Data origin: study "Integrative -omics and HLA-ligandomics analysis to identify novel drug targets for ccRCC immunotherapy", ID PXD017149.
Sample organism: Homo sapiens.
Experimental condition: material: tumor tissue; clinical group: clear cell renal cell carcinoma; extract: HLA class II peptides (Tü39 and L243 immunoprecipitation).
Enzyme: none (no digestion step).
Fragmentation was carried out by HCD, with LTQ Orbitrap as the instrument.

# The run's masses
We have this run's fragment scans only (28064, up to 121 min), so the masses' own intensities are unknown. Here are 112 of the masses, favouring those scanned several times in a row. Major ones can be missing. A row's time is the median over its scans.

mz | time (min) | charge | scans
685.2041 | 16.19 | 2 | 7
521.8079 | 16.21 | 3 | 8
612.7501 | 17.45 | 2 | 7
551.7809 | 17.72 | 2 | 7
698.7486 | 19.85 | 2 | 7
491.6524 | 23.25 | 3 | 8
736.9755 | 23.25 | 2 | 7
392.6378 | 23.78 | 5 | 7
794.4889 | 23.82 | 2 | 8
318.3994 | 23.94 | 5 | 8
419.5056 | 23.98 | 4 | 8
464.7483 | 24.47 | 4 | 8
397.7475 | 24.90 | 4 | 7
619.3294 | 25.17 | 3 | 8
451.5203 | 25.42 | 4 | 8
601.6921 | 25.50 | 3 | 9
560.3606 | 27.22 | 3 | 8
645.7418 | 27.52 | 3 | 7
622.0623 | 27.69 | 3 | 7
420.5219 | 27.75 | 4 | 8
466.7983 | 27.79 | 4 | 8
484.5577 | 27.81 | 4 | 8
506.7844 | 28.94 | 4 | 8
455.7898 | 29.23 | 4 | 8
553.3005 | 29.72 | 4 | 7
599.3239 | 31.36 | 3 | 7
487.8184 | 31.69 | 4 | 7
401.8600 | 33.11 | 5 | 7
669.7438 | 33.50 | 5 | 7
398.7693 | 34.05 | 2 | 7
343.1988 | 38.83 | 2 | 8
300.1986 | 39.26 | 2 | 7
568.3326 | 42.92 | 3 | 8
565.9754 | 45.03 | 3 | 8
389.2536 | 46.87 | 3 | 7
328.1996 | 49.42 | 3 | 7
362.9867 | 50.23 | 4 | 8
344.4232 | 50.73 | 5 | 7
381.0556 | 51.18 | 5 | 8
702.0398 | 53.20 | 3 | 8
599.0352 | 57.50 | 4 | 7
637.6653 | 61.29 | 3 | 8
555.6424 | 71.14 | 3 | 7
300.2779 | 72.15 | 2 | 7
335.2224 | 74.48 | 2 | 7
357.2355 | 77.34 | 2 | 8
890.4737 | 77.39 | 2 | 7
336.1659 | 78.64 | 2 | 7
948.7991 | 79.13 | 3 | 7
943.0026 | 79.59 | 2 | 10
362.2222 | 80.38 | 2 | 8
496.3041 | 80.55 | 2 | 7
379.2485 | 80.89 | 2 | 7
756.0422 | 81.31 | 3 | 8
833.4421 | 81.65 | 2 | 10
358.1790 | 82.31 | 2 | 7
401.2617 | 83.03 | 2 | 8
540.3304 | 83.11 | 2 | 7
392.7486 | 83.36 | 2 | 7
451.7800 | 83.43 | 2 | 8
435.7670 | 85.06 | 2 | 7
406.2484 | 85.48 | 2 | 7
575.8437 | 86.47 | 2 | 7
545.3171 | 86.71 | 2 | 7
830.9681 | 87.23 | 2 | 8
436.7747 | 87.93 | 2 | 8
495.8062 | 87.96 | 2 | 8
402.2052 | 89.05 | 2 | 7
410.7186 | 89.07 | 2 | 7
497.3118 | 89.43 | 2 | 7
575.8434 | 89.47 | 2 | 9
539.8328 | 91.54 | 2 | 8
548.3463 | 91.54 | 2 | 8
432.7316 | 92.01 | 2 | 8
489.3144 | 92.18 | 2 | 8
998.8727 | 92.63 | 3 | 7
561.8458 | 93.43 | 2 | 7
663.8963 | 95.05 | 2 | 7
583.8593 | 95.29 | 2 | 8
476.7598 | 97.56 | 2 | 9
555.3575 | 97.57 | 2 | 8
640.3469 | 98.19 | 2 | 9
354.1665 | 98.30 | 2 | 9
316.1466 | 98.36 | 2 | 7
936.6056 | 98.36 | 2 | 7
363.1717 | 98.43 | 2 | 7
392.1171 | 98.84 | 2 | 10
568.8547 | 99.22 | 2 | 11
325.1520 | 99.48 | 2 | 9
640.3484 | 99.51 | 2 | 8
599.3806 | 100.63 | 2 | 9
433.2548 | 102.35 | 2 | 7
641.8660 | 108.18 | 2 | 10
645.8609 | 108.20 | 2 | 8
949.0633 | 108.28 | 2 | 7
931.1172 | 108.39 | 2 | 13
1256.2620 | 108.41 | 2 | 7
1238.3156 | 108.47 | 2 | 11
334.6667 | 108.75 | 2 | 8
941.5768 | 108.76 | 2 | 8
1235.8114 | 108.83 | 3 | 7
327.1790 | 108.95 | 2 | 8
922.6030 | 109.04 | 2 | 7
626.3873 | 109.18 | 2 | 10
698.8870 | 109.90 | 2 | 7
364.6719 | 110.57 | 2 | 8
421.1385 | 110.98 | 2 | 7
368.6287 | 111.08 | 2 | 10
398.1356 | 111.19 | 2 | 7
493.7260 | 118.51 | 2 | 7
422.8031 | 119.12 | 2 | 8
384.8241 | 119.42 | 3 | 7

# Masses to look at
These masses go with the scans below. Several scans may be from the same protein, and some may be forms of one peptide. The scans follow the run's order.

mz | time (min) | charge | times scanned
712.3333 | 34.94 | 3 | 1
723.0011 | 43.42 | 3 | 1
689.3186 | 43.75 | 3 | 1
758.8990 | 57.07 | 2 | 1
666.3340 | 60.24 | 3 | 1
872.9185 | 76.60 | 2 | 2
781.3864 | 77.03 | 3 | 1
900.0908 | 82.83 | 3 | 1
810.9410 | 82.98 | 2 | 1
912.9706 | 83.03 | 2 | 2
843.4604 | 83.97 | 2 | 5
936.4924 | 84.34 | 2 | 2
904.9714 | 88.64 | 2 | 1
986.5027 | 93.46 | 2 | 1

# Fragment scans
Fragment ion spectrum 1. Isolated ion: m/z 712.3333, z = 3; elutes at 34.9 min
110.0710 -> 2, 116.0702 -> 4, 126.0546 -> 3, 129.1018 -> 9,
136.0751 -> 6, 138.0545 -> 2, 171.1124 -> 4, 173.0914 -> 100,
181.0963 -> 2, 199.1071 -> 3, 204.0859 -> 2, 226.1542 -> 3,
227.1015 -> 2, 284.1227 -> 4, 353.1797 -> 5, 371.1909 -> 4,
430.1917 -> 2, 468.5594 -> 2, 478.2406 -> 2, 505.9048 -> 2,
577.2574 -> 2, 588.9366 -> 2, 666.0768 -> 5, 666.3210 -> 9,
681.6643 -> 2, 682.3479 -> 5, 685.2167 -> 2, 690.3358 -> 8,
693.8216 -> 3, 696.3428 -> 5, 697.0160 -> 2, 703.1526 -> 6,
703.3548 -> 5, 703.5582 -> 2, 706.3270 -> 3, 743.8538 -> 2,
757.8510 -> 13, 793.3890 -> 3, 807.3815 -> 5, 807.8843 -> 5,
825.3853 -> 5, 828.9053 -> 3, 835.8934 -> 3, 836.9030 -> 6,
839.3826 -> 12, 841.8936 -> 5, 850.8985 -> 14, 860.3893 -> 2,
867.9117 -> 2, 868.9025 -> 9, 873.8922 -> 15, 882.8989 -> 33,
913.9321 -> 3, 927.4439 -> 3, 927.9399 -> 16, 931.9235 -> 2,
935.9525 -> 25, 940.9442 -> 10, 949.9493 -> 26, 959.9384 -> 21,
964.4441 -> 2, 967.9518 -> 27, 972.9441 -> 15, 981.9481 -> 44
Annotated peaks: y2 +PG (173.0914) | y4 +PT (371.1909) | b6 (682.3479) | b12(2+) (693.8216) | b13(2+) +Q (757.8510) | b14(2+) +Y (839.3826) | b15(2+) +S (882.8989) | b17(2+) +PT (981.9481) | y4-18 (353.1797) | b15-18(2+) (873.8922) | b17-18(2+) (972.9441) | prec-18(3+) (706.3270) | internal PT-28 (171.1124) | internal PT-18 (181.0963) | internal PT (199.1071) | internal PE (227.1015) | immonium Y (136.0751)
ID: VPERAESRAM[Oxidation]ENQYSPTPG
Assignment confidence: 90%
From: Complement component C1q receptor (CD93, Q9NPY3)

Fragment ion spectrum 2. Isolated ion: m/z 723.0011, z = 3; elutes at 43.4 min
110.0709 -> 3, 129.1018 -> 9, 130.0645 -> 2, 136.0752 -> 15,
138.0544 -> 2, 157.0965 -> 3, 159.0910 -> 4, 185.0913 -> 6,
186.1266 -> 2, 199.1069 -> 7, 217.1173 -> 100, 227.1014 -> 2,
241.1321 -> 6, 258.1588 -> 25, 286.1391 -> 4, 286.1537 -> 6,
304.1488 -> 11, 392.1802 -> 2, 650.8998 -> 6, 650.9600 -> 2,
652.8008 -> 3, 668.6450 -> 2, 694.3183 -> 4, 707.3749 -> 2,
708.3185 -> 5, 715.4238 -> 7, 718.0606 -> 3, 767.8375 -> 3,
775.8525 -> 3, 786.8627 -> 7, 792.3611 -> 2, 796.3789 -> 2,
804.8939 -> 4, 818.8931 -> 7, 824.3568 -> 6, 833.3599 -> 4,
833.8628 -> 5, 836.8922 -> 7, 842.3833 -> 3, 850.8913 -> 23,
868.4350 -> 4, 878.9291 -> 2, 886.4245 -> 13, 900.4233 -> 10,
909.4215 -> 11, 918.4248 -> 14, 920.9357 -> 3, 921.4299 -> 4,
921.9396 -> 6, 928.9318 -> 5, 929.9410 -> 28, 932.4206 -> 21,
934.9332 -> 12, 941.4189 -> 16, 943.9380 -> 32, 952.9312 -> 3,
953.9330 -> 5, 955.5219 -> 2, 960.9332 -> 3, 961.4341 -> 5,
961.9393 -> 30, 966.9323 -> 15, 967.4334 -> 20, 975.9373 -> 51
Annotated peaks: y2 +PT (217.1173) | y3 +S (304.1488) | y16(2+) (941.4189) | b2 +WV (286.1537) | b7 (868.4350) | b13(2+) (786.8627) | b14(2+) +Q (850.8913) | b15(2+) +Y (932.4206) | b16(2+) +S (975.9373) | y2-18 (199.1069) | y3-18 (286.1391) | y16-64(2+) (909.4215) | b14-17(2+) (842.3833) | b16-18(2+) (966.9323) | a2 (258.1588) | internal SP-28 (157.0965) | internal SP (185.0913) | internal PE (227.1014) | immonium Y (136.0752) | immonium W (159.0910) | b16-18(2+) 13C (967.4334)
ID: WVPERAESRAM[Oxidation]ENQYSPT
Assignment confidence: 90%
From: Complement component C1q receptor (CD93, Q9NPY3)

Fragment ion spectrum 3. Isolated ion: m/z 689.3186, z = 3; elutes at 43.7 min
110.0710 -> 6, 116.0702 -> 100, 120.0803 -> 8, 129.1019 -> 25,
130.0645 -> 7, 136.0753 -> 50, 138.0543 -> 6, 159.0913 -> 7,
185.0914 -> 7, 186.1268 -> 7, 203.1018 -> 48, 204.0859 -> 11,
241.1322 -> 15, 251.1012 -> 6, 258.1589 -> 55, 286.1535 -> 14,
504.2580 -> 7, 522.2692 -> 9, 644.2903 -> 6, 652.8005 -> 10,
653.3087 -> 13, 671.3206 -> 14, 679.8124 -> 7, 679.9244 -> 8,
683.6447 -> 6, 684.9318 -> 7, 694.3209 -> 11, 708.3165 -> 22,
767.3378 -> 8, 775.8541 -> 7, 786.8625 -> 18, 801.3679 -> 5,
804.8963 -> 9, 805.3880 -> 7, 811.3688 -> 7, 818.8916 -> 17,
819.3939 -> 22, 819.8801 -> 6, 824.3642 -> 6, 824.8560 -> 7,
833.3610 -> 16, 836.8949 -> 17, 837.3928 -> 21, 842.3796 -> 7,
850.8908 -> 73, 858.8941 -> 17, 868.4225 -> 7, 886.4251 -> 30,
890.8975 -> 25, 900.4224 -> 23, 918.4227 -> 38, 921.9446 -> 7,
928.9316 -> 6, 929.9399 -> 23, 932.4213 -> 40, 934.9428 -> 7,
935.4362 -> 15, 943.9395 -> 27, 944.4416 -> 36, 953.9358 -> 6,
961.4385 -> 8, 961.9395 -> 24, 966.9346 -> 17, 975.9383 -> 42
Compared with scan 2, the neutral mass is about 101.05 Da lighter. Shared peaks include scan 2's b2, b7, b13(2+), b14(2+), b15(2+) and b16(2+). Moved by the same mass, divided by the ion's charge: scan 2's y2 to 116.0702 (y1 here), y3 to 203.1018 (y2 here), y16(2+) to 890.8975 (y15(2+) here).
Annotated peaks: y1 +P (116.0702) | y2 +S (203.1018) | y15(2+) (890.8975) | b2 +WV (286.1535) | b7 (868.4225) | b13(2+) (786.8625) | b14(2+) +Q (850.8908) | b15(2+) +Y (932.4213) | b16(2+) +S (975.9383) | y2-18 (185.0914) | y14-18(2+) (833.3610) | y15-64(2+) (858.8941) | b16-18(2+) (966.9346) | a2 (258.1589) | prec-17(3+) (683.6447) | internal YS (251.1012) | immonium Y (136.0753) | immonium W (159.0913)
ID: WVPERAESRAM[Oxidation]ENQYSP
Assignment confidence: 90%
From: Complement component C1q receptor (CD93, Q9NPY3)

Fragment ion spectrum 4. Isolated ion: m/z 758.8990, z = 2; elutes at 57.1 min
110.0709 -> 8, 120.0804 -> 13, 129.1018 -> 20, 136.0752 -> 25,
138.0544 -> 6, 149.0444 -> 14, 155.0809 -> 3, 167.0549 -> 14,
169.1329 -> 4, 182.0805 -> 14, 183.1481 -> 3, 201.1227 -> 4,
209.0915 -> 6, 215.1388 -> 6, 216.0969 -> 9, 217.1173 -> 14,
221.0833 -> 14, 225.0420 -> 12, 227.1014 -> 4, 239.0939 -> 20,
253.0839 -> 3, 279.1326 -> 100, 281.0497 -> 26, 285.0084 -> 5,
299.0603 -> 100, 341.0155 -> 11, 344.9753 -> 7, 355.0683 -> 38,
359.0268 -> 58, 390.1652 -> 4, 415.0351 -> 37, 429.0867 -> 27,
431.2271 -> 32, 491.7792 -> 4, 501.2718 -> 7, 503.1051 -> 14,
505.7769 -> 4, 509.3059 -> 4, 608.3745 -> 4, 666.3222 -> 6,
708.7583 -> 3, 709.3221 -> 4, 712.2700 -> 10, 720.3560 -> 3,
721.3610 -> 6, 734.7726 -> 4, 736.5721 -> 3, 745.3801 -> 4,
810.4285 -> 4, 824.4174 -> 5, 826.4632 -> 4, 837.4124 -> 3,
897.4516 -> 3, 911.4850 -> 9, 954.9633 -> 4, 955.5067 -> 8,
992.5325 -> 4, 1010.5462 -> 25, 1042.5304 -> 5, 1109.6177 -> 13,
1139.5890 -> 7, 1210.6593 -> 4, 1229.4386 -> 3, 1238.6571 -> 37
Annotated peaks: y1 +Y (182.0805) | y2 +P (279.1326) | b5 (509.3059) | b6 +V (608.3745) | b8 +SD (810.4285) | b9 +T (911.4850) | b10 +V (1010.5462) | b10(2+) (505.7769) | b11 +V (1109.6177) | b12 +E (1238.6571) | y3-18 (390.1652) | b10-18 (992.5325) | a2 (169.1329) | a12 (1210.6593) | immonium Y (136.0752)
ID: VPSPKVSDTVVEPY
Assignment confidence: 99%
From: Tubulin beta-4A chain (TUBB4A, P04350) (or a close relative)

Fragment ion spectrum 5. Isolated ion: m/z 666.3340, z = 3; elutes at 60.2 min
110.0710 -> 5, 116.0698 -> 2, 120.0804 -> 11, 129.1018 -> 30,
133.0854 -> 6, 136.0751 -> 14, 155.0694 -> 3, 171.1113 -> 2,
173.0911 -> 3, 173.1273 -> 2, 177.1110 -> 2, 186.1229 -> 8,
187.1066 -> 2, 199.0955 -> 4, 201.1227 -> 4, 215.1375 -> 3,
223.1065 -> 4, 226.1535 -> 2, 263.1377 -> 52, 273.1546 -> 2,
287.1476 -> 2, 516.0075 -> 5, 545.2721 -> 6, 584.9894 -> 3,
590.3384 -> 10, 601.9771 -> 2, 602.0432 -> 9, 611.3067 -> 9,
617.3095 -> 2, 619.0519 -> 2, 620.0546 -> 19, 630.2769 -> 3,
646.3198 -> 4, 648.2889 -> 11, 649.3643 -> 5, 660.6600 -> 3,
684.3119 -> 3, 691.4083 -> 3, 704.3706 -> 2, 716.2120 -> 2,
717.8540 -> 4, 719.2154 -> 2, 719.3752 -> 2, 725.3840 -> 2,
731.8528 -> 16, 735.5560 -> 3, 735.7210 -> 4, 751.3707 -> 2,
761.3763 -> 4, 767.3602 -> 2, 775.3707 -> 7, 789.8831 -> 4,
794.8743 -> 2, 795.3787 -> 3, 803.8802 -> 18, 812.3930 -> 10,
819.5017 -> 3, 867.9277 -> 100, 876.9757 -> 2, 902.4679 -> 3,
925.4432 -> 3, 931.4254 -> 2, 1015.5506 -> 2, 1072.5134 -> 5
Annotated peaks: y2 +PF (263.1377) | b9(2+) (545.2721) | b12(2+) +PFE (731.8528) | b13(2+) +S (775.3707) | b14(2+) +G (803.8802) | b15(2+) +K (867.9277) | y6-18 (646.3198) | b8-17 (925.4432) | b9-17 (1072.5134) | b14-18(2+) (794.8743) | prec-17(3+) (660.6600) | internal GK (186.1229) | internal SV (187.1066) | internal KP (226.1535) | internal SGK (273.1546) | immonium F (120.0804) | b14-18(2+) 13C (795.3787)
ID: GREERQSVFPFESGKPF
Assignment confidence: 90%
From: Galectin-3 (LGALS3, P17931)

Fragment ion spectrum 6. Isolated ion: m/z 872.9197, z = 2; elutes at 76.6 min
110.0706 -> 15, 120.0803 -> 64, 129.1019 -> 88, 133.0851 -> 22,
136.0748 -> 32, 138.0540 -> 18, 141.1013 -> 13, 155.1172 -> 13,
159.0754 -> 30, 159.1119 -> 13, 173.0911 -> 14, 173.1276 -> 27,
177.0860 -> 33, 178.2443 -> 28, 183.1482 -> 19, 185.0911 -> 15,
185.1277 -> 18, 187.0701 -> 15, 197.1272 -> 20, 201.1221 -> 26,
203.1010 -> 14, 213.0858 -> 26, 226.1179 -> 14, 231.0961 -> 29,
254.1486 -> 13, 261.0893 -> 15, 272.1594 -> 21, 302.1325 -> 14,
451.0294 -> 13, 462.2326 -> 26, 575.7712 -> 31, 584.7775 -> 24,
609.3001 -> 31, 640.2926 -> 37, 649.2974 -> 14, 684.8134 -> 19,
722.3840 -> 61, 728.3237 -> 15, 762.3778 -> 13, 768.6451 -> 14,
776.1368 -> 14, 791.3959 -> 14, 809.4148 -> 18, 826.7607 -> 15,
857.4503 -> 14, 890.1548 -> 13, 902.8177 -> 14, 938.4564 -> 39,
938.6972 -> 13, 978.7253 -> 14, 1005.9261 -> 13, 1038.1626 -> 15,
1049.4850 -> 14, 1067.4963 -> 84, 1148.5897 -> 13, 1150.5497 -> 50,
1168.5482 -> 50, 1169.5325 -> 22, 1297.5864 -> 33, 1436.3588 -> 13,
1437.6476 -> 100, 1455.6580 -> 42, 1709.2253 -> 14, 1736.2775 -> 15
Annotated peaks: y2 +AS (177.0860) | b4 (462.2326) | b5 +F (609.3001) | b6 +L (722.3840) | b7 +S (809.4148) | b8 +E (938.4564) | b9 +E (1067.4963) | b10 +T (1168.5482) | b10(2+) (584.7775) | b11 +E (1297.5864) | b11(2+) (649.2974) | b12(2+) +A (684.8134) | b13 +S (1455.6580) | y2-18 (159.0754) | y3-18 (272.1594) | b9-18 (1049.4850) | b10-18(2+) (575.7712) | b11-18(2+) (640.2926) | b13-18 (1437.6476) | internal LS-28 (173.1276) | internal LA (185.1277) | internal LS (201.1221) | internal ET-28 (203.1010) | internal ET-18 (213.0858) | internal ET (231.0961) | internal TEA (302.1325) | immonium F (120.0803)
ID: KAFDFLSEETEASLAS
Assignment confidence: 99%
From: C-Jun-amino-terminal kinase-interacting protein 4 (SPAG9, O60271)

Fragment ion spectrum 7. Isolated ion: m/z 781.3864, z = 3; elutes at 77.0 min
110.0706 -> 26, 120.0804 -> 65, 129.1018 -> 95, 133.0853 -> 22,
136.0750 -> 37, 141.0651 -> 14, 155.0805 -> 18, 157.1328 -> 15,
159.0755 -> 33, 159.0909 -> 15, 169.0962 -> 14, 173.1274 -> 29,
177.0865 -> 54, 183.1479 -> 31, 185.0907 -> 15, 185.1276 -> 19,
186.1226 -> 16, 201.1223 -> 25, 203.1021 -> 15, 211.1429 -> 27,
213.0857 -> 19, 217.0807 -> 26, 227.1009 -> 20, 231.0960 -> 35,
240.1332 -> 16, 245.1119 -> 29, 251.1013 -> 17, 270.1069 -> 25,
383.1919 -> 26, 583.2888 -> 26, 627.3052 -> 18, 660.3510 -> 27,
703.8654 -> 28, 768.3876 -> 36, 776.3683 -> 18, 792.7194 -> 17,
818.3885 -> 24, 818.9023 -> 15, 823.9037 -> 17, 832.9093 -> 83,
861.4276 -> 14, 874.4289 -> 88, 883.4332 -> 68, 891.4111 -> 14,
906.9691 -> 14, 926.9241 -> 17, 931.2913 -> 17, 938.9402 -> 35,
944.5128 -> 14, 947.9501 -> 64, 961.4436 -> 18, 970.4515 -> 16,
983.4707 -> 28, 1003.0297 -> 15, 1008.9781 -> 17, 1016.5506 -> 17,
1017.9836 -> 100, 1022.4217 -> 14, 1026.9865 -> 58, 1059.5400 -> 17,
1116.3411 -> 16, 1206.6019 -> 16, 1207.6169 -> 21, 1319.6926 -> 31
Against scan 6, this peptide measures about 597.31 Da heavier. Recurring here: that scan's y2. Moved by the same mass, divided by the ion's charge: that scan's b4 to 1059.5400 (b10 here), b5 to 1206.6019 (b11 here), b6 to 1319.6926 (b12 here), b10(2+) to 883.4332 (b16(2+) here), b11(2+) to 947.9501 (b17(2+) here).
Annotated peaks: y2 +AS (177.0865) | b2 +LP (211.1429) | b4 +GD (383.1919) | b9 (944.5128) | b10 +D (1059.5400) | b11 +F (1206.6019) | b12 +L (1319.6926) | b12(2+) (660.3510) | b13(2+) +S (703.8654) | b14(2+) +E (768.3876) | b15(2+) +E (832.9093) | b16(2+) +T (883.4332) | b17(2+) +E (947.9501) | b18(2+) +A (983.4707) | b19(2+) +S (1026.9865) | y2-18 (159.0755) | b15-18(2+) (823.9037) | b16-18(2+) (874.4289) | b17-18(2+) (938.9402) | b19-18(2+) (1017.9836) | a2 (183.1479) | internal PG (155.0805) | internal LA-28 (157.1328) | internal LS-28 (173.1274) | internal LA (185.1276) | internal LS (201.1223) | internal ET-28 (203.1021) | internal ET-18 (213.0857) | internal SE (217.0807) | internal ET (231.0960) | internal PGD (270.1069) | immonium F (120.0804)
ID: LPGDKSKAFDFLSEETEASLAS
Assignment confidence: 99%
From: C-Jun-amino-terminal kinase-interacting protein 4 (SPAG9, O60271)

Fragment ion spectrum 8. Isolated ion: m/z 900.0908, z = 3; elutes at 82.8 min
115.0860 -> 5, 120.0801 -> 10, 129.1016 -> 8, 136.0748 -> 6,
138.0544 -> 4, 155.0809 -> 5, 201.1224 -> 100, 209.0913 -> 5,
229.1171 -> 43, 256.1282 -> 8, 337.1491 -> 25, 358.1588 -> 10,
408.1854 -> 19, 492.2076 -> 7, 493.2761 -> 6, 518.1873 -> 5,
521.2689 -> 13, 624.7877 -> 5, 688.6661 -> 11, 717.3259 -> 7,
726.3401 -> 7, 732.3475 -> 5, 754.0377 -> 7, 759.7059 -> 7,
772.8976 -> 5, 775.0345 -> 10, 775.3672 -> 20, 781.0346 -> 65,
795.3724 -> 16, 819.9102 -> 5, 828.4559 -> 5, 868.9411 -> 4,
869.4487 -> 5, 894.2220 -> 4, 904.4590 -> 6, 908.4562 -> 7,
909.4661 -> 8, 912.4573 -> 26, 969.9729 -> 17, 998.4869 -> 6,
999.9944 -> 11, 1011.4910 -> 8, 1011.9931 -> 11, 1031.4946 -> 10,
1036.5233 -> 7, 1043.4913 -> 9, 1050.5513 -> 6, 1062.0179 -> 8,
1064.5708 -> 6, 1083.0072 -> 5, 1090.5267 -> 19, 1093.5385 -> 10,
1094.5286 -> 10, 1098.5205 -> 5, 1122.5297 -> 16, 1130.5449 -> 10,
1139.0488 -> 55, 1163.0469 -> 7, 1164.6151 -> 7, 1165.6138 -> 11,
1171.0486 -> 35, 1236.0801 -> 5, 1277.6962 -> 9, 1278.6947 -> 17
Annotated peaks: y4 (492.2076) | y6 +FR (795.3724) | y7 +I (908.4562) | y8 +Q (1036.5233) | y9 +G (1093.5385) | y15(2+) (868.9411) | y16(2+) +S (912.4573) | y17(2+) +D (969.9729) | y18(2+) +M[Oxidation] (1043.4913) | y20(2+) +GT (1122.5297) | y21(2+) +P (1171.0486) | y21(3+) (781.0346) | b2 +DL (229.1171) | b3 +E (358.1588) | y13-18(2+) (732.3475) | y18-64(2+) (1011.4910) | y20-64(2+) (1090.5267) | y21-64(2+) (1139.0488) | a2 (201.1224) | internal PGT (256.1282) | internal PGTM[Oxidation]D (518.1873) | immonium F (120.0801) | y15(2+) 13C (869.4487) | y18-64(2+) 13C (1011.9931)
ID: DLEPGTM[Oxidation]DSVRSGPFGQIFRPDNF
Assignment confidence: 70%
Alternative assignments: DLEPGTM[Oxidation]DSVRSGPFGQLFRPDNF - 25%
These differ only by I and L, which have the same mass.
From: Tubulin beta-4A chain (TUBB4A, P04350) (or a close relative)

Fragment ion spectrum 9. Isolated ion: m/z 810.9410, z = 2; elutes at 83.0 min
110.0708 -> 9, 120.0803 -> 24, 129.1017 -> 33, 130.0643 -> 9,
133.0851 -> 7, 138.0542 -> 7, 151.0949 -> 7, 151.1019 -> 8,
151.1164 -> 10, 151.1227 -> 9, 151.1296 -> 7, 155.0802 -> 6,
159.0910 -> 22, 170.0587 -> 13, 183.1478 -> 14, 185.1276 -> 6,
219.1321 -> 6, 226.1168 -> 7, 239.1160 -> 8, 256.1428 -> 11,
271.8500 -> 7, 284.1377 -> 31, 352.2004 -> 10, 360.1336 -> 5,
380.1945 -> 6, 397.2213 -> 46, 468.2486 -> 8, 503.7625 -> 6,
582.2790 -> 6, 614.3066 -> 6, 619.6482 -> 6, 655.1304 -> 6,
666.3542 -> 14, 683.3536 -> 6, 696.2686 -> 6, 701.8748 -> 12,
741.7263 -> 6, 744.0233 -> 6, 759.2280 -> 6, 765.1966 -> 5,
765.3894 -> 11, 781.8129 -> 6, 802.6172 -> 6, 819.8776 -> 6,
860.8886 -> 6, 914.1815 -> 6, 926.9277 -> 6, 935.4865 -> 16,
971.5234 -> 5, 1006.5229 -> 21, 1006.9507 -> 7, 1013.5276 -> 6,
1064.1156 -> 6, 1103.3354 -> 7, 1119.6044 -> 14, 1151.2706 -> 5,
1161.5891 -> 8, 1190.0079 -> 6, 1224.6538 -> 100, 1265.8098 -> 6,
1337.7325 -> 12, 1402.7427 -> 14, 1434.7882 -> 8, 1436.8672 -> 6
Annotated peaks: y2 +LS (219.1321) | y12 (1224.6538) | y13 +I (1337.7325) | y14 +P (1434.7882) | b2 +WP (284.1377) | b3 +I (397.2213) | b10 (1161.5891) | b12(2+) +VA (666.3542) | b13 +A (1402.7427) | b13(2+) (701.8748) | a2 (256.1428) | immonium W (159.0910)
ID: WPIPGERIPDVAALS
Assignment confidence: 90%
From: Renin receptor (ATP6AP2, O75787)

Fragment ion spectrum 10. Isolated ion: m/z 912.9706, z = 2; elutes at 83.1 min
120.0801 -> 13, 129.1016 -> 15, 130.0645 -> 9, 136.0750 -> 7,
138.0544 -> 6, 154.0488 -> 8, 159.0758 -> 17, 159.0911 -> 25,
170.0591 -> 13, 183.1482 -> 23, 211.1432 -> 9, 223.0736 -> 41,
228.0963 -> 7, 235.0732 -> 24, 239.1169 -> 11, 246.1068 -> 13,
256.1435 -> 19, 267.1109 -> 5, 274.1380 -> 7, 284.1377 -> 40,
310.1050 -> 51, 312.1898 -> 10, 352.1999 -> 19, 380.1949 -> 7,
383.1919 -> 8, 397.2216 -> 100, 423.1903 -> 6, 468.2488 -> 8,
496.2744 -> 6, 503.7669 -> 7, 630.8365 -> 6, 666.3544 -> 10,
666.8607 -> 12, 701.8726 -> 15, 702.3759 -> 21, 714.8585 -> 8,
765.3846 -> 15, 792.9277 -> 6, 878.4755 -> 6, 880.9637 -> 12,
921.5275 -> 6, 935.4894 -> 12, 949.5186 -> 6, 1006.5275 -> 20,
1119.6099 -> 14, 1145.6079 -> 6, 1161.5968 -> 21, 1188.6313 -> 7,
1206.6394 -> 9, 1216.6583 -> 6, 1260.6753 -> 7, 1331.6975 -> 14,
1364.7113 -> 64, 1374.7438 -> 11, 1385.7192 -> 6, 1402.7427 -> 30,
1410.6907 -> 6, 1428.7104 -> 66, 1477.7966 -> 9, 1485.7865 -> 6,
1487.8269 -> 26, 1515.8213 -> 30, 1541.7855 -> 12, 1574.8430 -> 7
Relative to scan 9, this peptide measures about 204.06 Da heavier. Shared peaks include that scan's b2, b3, b10, b12(2+), b13 and b13(2+). Shifted by that mass: that scan's y2 to 423.1903 (y4 here), y12 to 1428.7104 (y14 here), y13 to 1541.7855 (y15 here).
Annotated peaks: y2 +M[Oxidation]G (223.0736) | y3 +S (310.1050) | y4 +L (423.1903) | y14 (1428.7104) | y14(2+) (714.8585) | y15 +I (1541.7855) | b2 +WP (284.1377) | b3 +I (397.2216) | b8 (949.5186) | b10 +PD (1161.5968) | b11 +V (1260.6753) | b11(2+) (630.8365) | b12 +A (1331.6975) | b12(2+) (666.3544) | b13 +A (1402.7427) | b13(2+) (701.8726) | b14 +L (1515.8213) | y2-64 (159.0758) | y3-64 (246.1068) | y14-64 (1364.7113) | y14-18 (1410.6907) | y15-64 (1477.7966) | y16-64 (1574.8430) | b13-17 (1385.7192) | b15-18(2+) (792.9277) | a2 (256.1435) | a8 (921.5275) | a13 (1374.7438) | a14 (1487.8269) | prec-64(2+) (880.9637) | internal PI-28 (183.1482) | internal PI (211.1432) | internal SM[Oxidation] (235.0732) | internal PDVA (383.1919) | immonium W (159.0911) | b12(2+) 13C (666.8607) | b13(2+) 13C (702.3759)
ID: WPIPGERIPDVAALSM[Oxidation]G
Assignment confidence: 99%
From: Renin receptor (ATP6AP2, O75787)

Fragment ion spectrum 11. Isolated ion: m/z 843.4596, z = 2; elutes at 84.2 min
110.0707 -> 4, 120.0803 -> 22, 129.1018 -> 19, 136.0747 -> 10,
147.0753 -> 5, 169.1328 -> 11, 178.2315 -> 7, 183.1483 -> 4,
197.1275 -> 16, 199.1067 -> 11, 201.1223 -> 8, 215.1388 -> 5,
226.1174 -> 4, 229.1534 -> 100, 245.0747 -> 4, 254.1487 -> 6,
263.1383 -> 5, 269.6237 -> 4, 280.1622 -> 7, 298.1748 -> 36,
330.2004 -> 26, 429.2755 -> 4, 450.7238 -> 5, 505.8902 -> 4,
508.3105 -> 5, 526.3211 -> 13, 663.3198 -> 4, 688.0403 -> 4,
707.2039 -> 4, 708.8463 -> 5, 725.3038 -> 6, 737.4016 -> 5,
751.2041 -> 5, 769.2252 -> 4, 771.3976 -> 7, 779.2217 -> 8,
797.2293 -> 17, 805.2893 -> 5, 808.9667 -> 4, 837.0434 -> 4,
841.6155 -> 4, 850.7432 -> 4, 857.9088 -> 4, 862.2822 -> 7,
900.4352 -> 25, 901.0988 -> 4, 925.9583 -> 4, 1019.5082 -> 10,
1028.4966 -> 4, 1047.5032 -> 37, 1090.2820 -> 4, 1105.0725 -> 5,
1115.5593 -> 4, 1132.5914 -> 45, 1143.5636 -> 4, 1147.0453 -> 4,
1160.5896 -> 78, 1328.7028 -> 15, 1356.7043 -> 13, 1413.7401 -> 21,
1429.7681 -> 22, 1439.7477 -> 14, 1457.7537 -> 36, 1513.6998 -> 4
Annotated peaks: y2 +PI (229.1534) | y3 +T (330.2004) | y5 +PV (526.3211) | b7 (771.3976) | b8 +E (900.4352) | b8(2+) (450.7238) | b9 +F (1047.5032) | b10 +L (1160.5896) | b12 +PV (1356.7043) | b13 +T (1457.7537) | y5-18 (508.3105) | b10-17 (1143.5636) | b13-18 (1439.7477) | a9 (1019.5082) | a10 (1132.5914) | a13 (1429.7681) | internal PV-28 (169.1328) | internal PV (197.1275) | internal TP (199.1067) | internal VT (201.1223) | internal PVT-18 (280.1622) | internal PVT (298.1748) | immonium F (120.0803)
ID: RAELATEEFLPVTPI
Assignment confidence: 99%
From: 26S proteasome non-ATPase regulatory subunit 2 (PSMD2, Q13200)

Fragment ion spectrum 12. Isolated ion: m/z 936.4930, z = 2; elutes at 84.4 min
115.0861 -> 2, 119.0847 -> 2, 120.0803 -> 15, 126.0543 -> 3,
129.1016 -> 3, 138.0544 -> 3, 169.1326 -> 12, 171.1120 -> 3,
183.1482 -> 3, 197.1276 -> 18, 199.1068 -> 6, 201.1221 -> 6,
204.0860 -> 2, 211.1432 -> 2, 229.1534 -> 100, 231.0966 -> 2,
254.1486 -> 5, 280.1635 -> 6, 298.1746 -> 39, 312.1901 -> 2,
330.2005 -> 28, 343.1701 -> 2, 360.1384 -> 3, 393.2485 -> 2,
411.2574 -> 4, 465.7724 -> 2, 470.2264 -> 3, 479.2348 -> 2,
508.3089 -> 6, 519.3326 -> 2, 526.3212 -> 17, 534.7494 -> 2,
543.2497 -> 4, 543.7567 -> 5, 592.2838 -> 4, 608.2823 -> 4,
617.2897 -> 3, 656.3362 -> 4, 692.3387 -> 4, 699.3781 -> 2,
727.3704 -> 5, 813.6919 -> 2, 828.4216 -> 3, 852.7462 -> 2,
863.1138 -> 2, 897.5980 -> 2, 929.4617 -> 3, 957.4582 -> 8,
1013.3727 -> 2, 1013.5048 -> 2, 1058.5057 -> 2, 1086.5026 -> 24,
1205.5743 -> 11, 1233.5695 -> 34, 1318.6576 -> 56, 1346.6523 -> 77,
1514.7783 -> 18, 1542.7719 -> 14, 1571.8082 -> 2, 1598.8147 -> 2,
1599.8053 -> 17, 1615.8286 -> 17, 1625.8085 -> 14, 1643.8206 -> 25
Relative to scan 11, the neutral mass is about 186.07 Da heavier. Recurring here: scan 11's y2, y3 and y5. Moved by the same mass, divided by the ion's charge: that scan's b7 to 957.4582 (b9 here), b8 to 1086.5026 (b10 here), b8(2+) to 543.7567 (b10(2+) here), b9 to 1233.5695 (b11 here), b10 to 1346.6523 (b12 here).
Annotated peaks: y2 +PI (229.1534) | y3 +T (330.2005) | y5 +PV (526.3212) | b3 +GER (343.1701) | b5 +AE (543.2497) | b6 +L (656.3362) | b7 +A (727.3704) | b8 +T (828.4216) | b9 +E (957.4582) | b9(2+) (479.2348) | b10 +E (1086.5026) | b10(2+) (543.7567) | b11 +F (1233.5695) | b11(2+) (617.2897) | b12 +L (1346.6523) | b14 +PV (1542.7719) | b15 +T (1643.8206) | y2-18 (211.1432) | y3-18 (312.1901) | y4-18 (411.2574) | y5-18 (508.3089) | b9-18(2+) (470.2264) | b10-18(2+) (534.7494) | b11-18(2+) (608.2823) | b15-18 (1625.8085) | a7 (699.3781) | a9 (929.4617) | a10 (1058.5057) | a11 (1205.5743) | a12 (1318.6576) | a14 (1514.7783) | a15 (1615.8286) | internal PV-28 (169.1326) | internal TP-28 (171.1120) | internal PV (197.1276) | internal TP (199.1068) | internal VT (201.1221) | internal TE (231.0966) | internal PVT-18 (280.1635) | internal PVT (298.1746) | internal TEE (360.1384) | immonium F (120.0803)
ID: GERAELATEEFLPVTPI
Assignment confidence: 99%
From: 26S proteasome non-ATPase regulatory subunit 2 (PSMD2, Q13200)

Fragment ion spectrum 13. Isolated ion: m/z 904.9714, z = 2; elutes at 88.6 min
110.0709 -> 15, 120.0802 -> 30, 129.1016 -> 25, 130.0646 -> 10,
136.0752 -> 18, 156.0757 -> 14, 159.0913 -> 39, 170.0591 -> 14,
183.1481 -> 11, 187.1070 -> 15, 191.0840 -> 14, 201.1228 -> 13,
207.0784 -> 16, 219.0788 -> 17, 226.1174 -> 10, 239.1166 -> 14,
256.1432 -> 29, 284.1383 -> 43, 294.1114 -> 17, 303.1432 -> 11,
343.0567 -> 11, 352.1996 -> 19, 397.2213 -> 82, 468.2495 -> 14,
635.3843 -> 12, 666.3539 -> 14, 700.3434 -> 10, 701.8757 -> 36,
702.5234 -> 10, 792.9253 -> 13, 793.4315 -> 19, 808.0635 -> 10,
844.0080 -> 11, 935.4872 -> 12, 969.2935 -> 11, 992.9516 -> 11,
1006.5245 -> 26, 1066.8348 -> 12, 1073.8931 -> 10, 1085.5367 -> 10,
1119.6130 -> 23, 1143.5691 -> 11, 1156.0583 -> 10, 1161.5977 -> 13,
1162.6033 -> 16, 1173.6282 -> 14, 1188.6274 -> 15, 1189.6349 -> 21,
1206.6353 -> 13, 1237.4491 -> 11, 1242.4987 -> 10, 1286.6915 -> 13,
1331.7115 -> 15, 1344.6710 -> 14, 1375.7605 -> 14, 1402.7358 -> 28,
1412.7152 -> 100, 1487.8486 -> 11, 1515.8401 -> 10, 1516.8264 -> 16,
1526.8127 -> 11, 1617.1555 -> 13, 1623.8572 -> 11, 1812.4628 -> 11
Compared with scan 10, the neutral mass is about 16.00 Da lighter. Shared peaks include that scan's b2, b3, b10, b12, b12(2+), b13, b13(2+) and b14. Moved by the same mass: that scan's y2 to 207.0784, y3 to 294.1114, y14 to 1412.7152.
Annotated peaks: y2 +MG (207.0784) | y3 +S (294.1114) | y14 (1412.7152) | b2 +WP (284.1383) | b3 +I (397.2213) | b10 (1161.5977) | b12 +VA (1331.7115) | b12(2+) (666.3539) | b13 +A (1402.7358) | b13(2+) (701.8757) | b14 +L (1515.8401) | b15-18(2+) (792.9253) | b15-17(2+) (793.4315) | a2 (256.1432) | internal SM-28 (191.0840) | internal LS (201.1228) | internal SM (219.0788) | immonium W (159.0913) | b10 13C (1162.6033)
ID: WPIPGERIPDVAALSMG
Assignment confidence: 90%
From: Renin receptor (ATP6AP2, O75787)

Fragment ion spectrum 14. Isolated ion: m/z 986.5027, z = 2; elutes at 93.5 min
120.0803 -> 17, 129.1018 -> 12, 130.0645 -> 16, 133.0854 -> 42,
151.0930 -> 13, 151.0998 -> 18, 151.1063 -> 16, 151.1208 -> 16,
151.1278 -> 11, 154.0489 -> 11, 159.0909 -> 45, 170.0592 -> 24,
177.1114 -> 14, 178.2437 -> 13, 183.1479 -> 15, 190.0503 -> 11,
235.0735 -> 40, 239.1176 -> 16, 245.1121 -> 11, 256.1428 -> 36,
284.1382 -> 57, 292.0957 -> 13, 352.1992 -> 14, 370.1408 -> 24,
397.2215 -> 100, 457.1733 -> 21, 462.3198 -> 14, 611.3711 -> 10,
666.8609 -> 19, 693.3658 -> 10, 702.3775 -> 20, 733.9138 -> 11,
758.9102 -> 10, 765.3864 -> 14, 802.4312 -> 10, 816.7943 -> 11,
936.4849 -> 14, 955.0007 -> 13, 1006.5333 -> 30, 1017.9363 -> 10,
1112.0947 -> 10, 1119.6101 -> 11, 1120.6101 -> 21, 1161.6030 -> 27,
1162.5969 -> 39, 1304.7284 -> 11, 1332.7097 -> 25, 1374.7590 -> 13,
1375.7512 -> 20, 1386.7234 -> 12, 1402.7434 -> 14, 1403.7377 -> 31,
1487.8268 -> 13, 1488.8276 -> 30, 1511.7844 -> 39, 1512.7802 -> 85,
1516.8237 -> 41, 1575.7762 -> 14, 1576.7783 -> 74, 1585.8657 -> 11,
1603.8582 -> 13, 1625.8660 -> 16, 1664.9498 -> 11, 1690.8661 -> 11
Against scan 10, the neutral mass is about 147.06 Da heavier. The peaks in common include that scan's b2, b3, b10 and b13. Shifted by that mass: scan 10's y2 to 370.1408 (y3 here), y3 to 457.1733 (y4 here), y14 to 1575.7762 (y15 here).
Annotated peaks: y3 +M[Oxidation]GF (370.1408) | y4 +S (457.1733) | y15 (1575.7762) | b2 +WP (284.1382) | b3 +I (397.2215) | b10 (1161.6030) | b13 +VAA (1402.7434) | y15-64 (1511.7844) | b13-17(2+) (693.3658) | a2 (256.1428) | internal SM[Oxidation]G (292.0957) | immonium F (120.0803) | immonium W (159.0909) | b10 13C (1162.5969)
ID: WPIPGERIPDVAALSM[Oxidation]GF
Assignment confidence: 90%
From: Renin receptor (ATP6AP2, O75787)

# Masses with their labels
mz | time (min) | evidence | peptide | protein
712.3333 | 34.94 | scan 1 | VPERAESRAM[Oxidation]ENQYSPTPG | CD93
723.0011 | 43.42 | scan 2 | WVPERAESRAM[Oxidation]ENQYSPT | CD93
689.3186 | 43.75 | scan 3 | WVPERAESRAM[Oxidation]ENQYSP | CD93
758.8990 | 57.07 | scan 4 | VPSPKVSDTVVEPY | TUBB4A (or a close relative)
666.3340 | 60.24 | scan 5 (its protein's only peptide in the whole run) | GREERQSVFPFESGKPF | LGALS3 (rests on one peptide)
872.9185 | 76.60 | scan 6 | KAFDFLSEETEASLAS | SPAG9
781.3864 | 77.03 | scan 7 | LPGDKSKAFDFLSEETEASLAS | SPAG9
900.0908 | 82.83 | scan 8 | DLEPGTM[Oxidation]DSVRSGPFGQIFRPDNF (I or L uncertain) | TUBB4A (or a close relative)
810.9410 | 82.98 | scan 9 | WPIPGERIPDVAALS | ATP6AP2
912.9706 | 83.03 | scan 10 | WPIPGERIPDVAALSM[Oxidation]G | ATP6AP2
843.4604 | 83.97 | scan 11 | RAELATEEFLPVTPI | PSMD2
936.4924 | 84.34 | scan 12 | GERAELATEEFLPVTPI | PSMD2
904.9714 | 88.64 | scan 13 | WPIPGERIPDVAALSMG | ATP6AP2
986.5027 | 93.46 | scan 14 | WPIPGERIPDVAALSM[Oxidation]GF | ATP6AP2

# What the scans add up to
- Scans 1, 2 and 3: 3 peptides of Complement component C1q receptor (CD93, Q9NPY3). These scans cover residues 630-649 of its 652 residues.
- Scans 4 and 8: 2 peptides of Tubulin beta-4A chain (TUBB4A, P04350). These scans cover residues 67-90 and 170-183 of its 444 residues. Each could also come from a close relative.
- Scans 6 and 7: 2 peptides of C-Jun-amino-terminal kinase-interacting protein 4 (SPAG9, O60271). These scans cover residues 599-620 of its 1321 residues.
- Scans 9, 10, 13 and 14: 3 peptides of Renin receptor (ATP6AP2, O75787). These scans cover residues 35-52 of its 350 residues.
- Scans 11 and 12: 2 peptides of 26S proteasome non-ATPase regulatory subunit 2 (PSMD2, Q13200). These scans cover residues 877-893 of its 908 residues.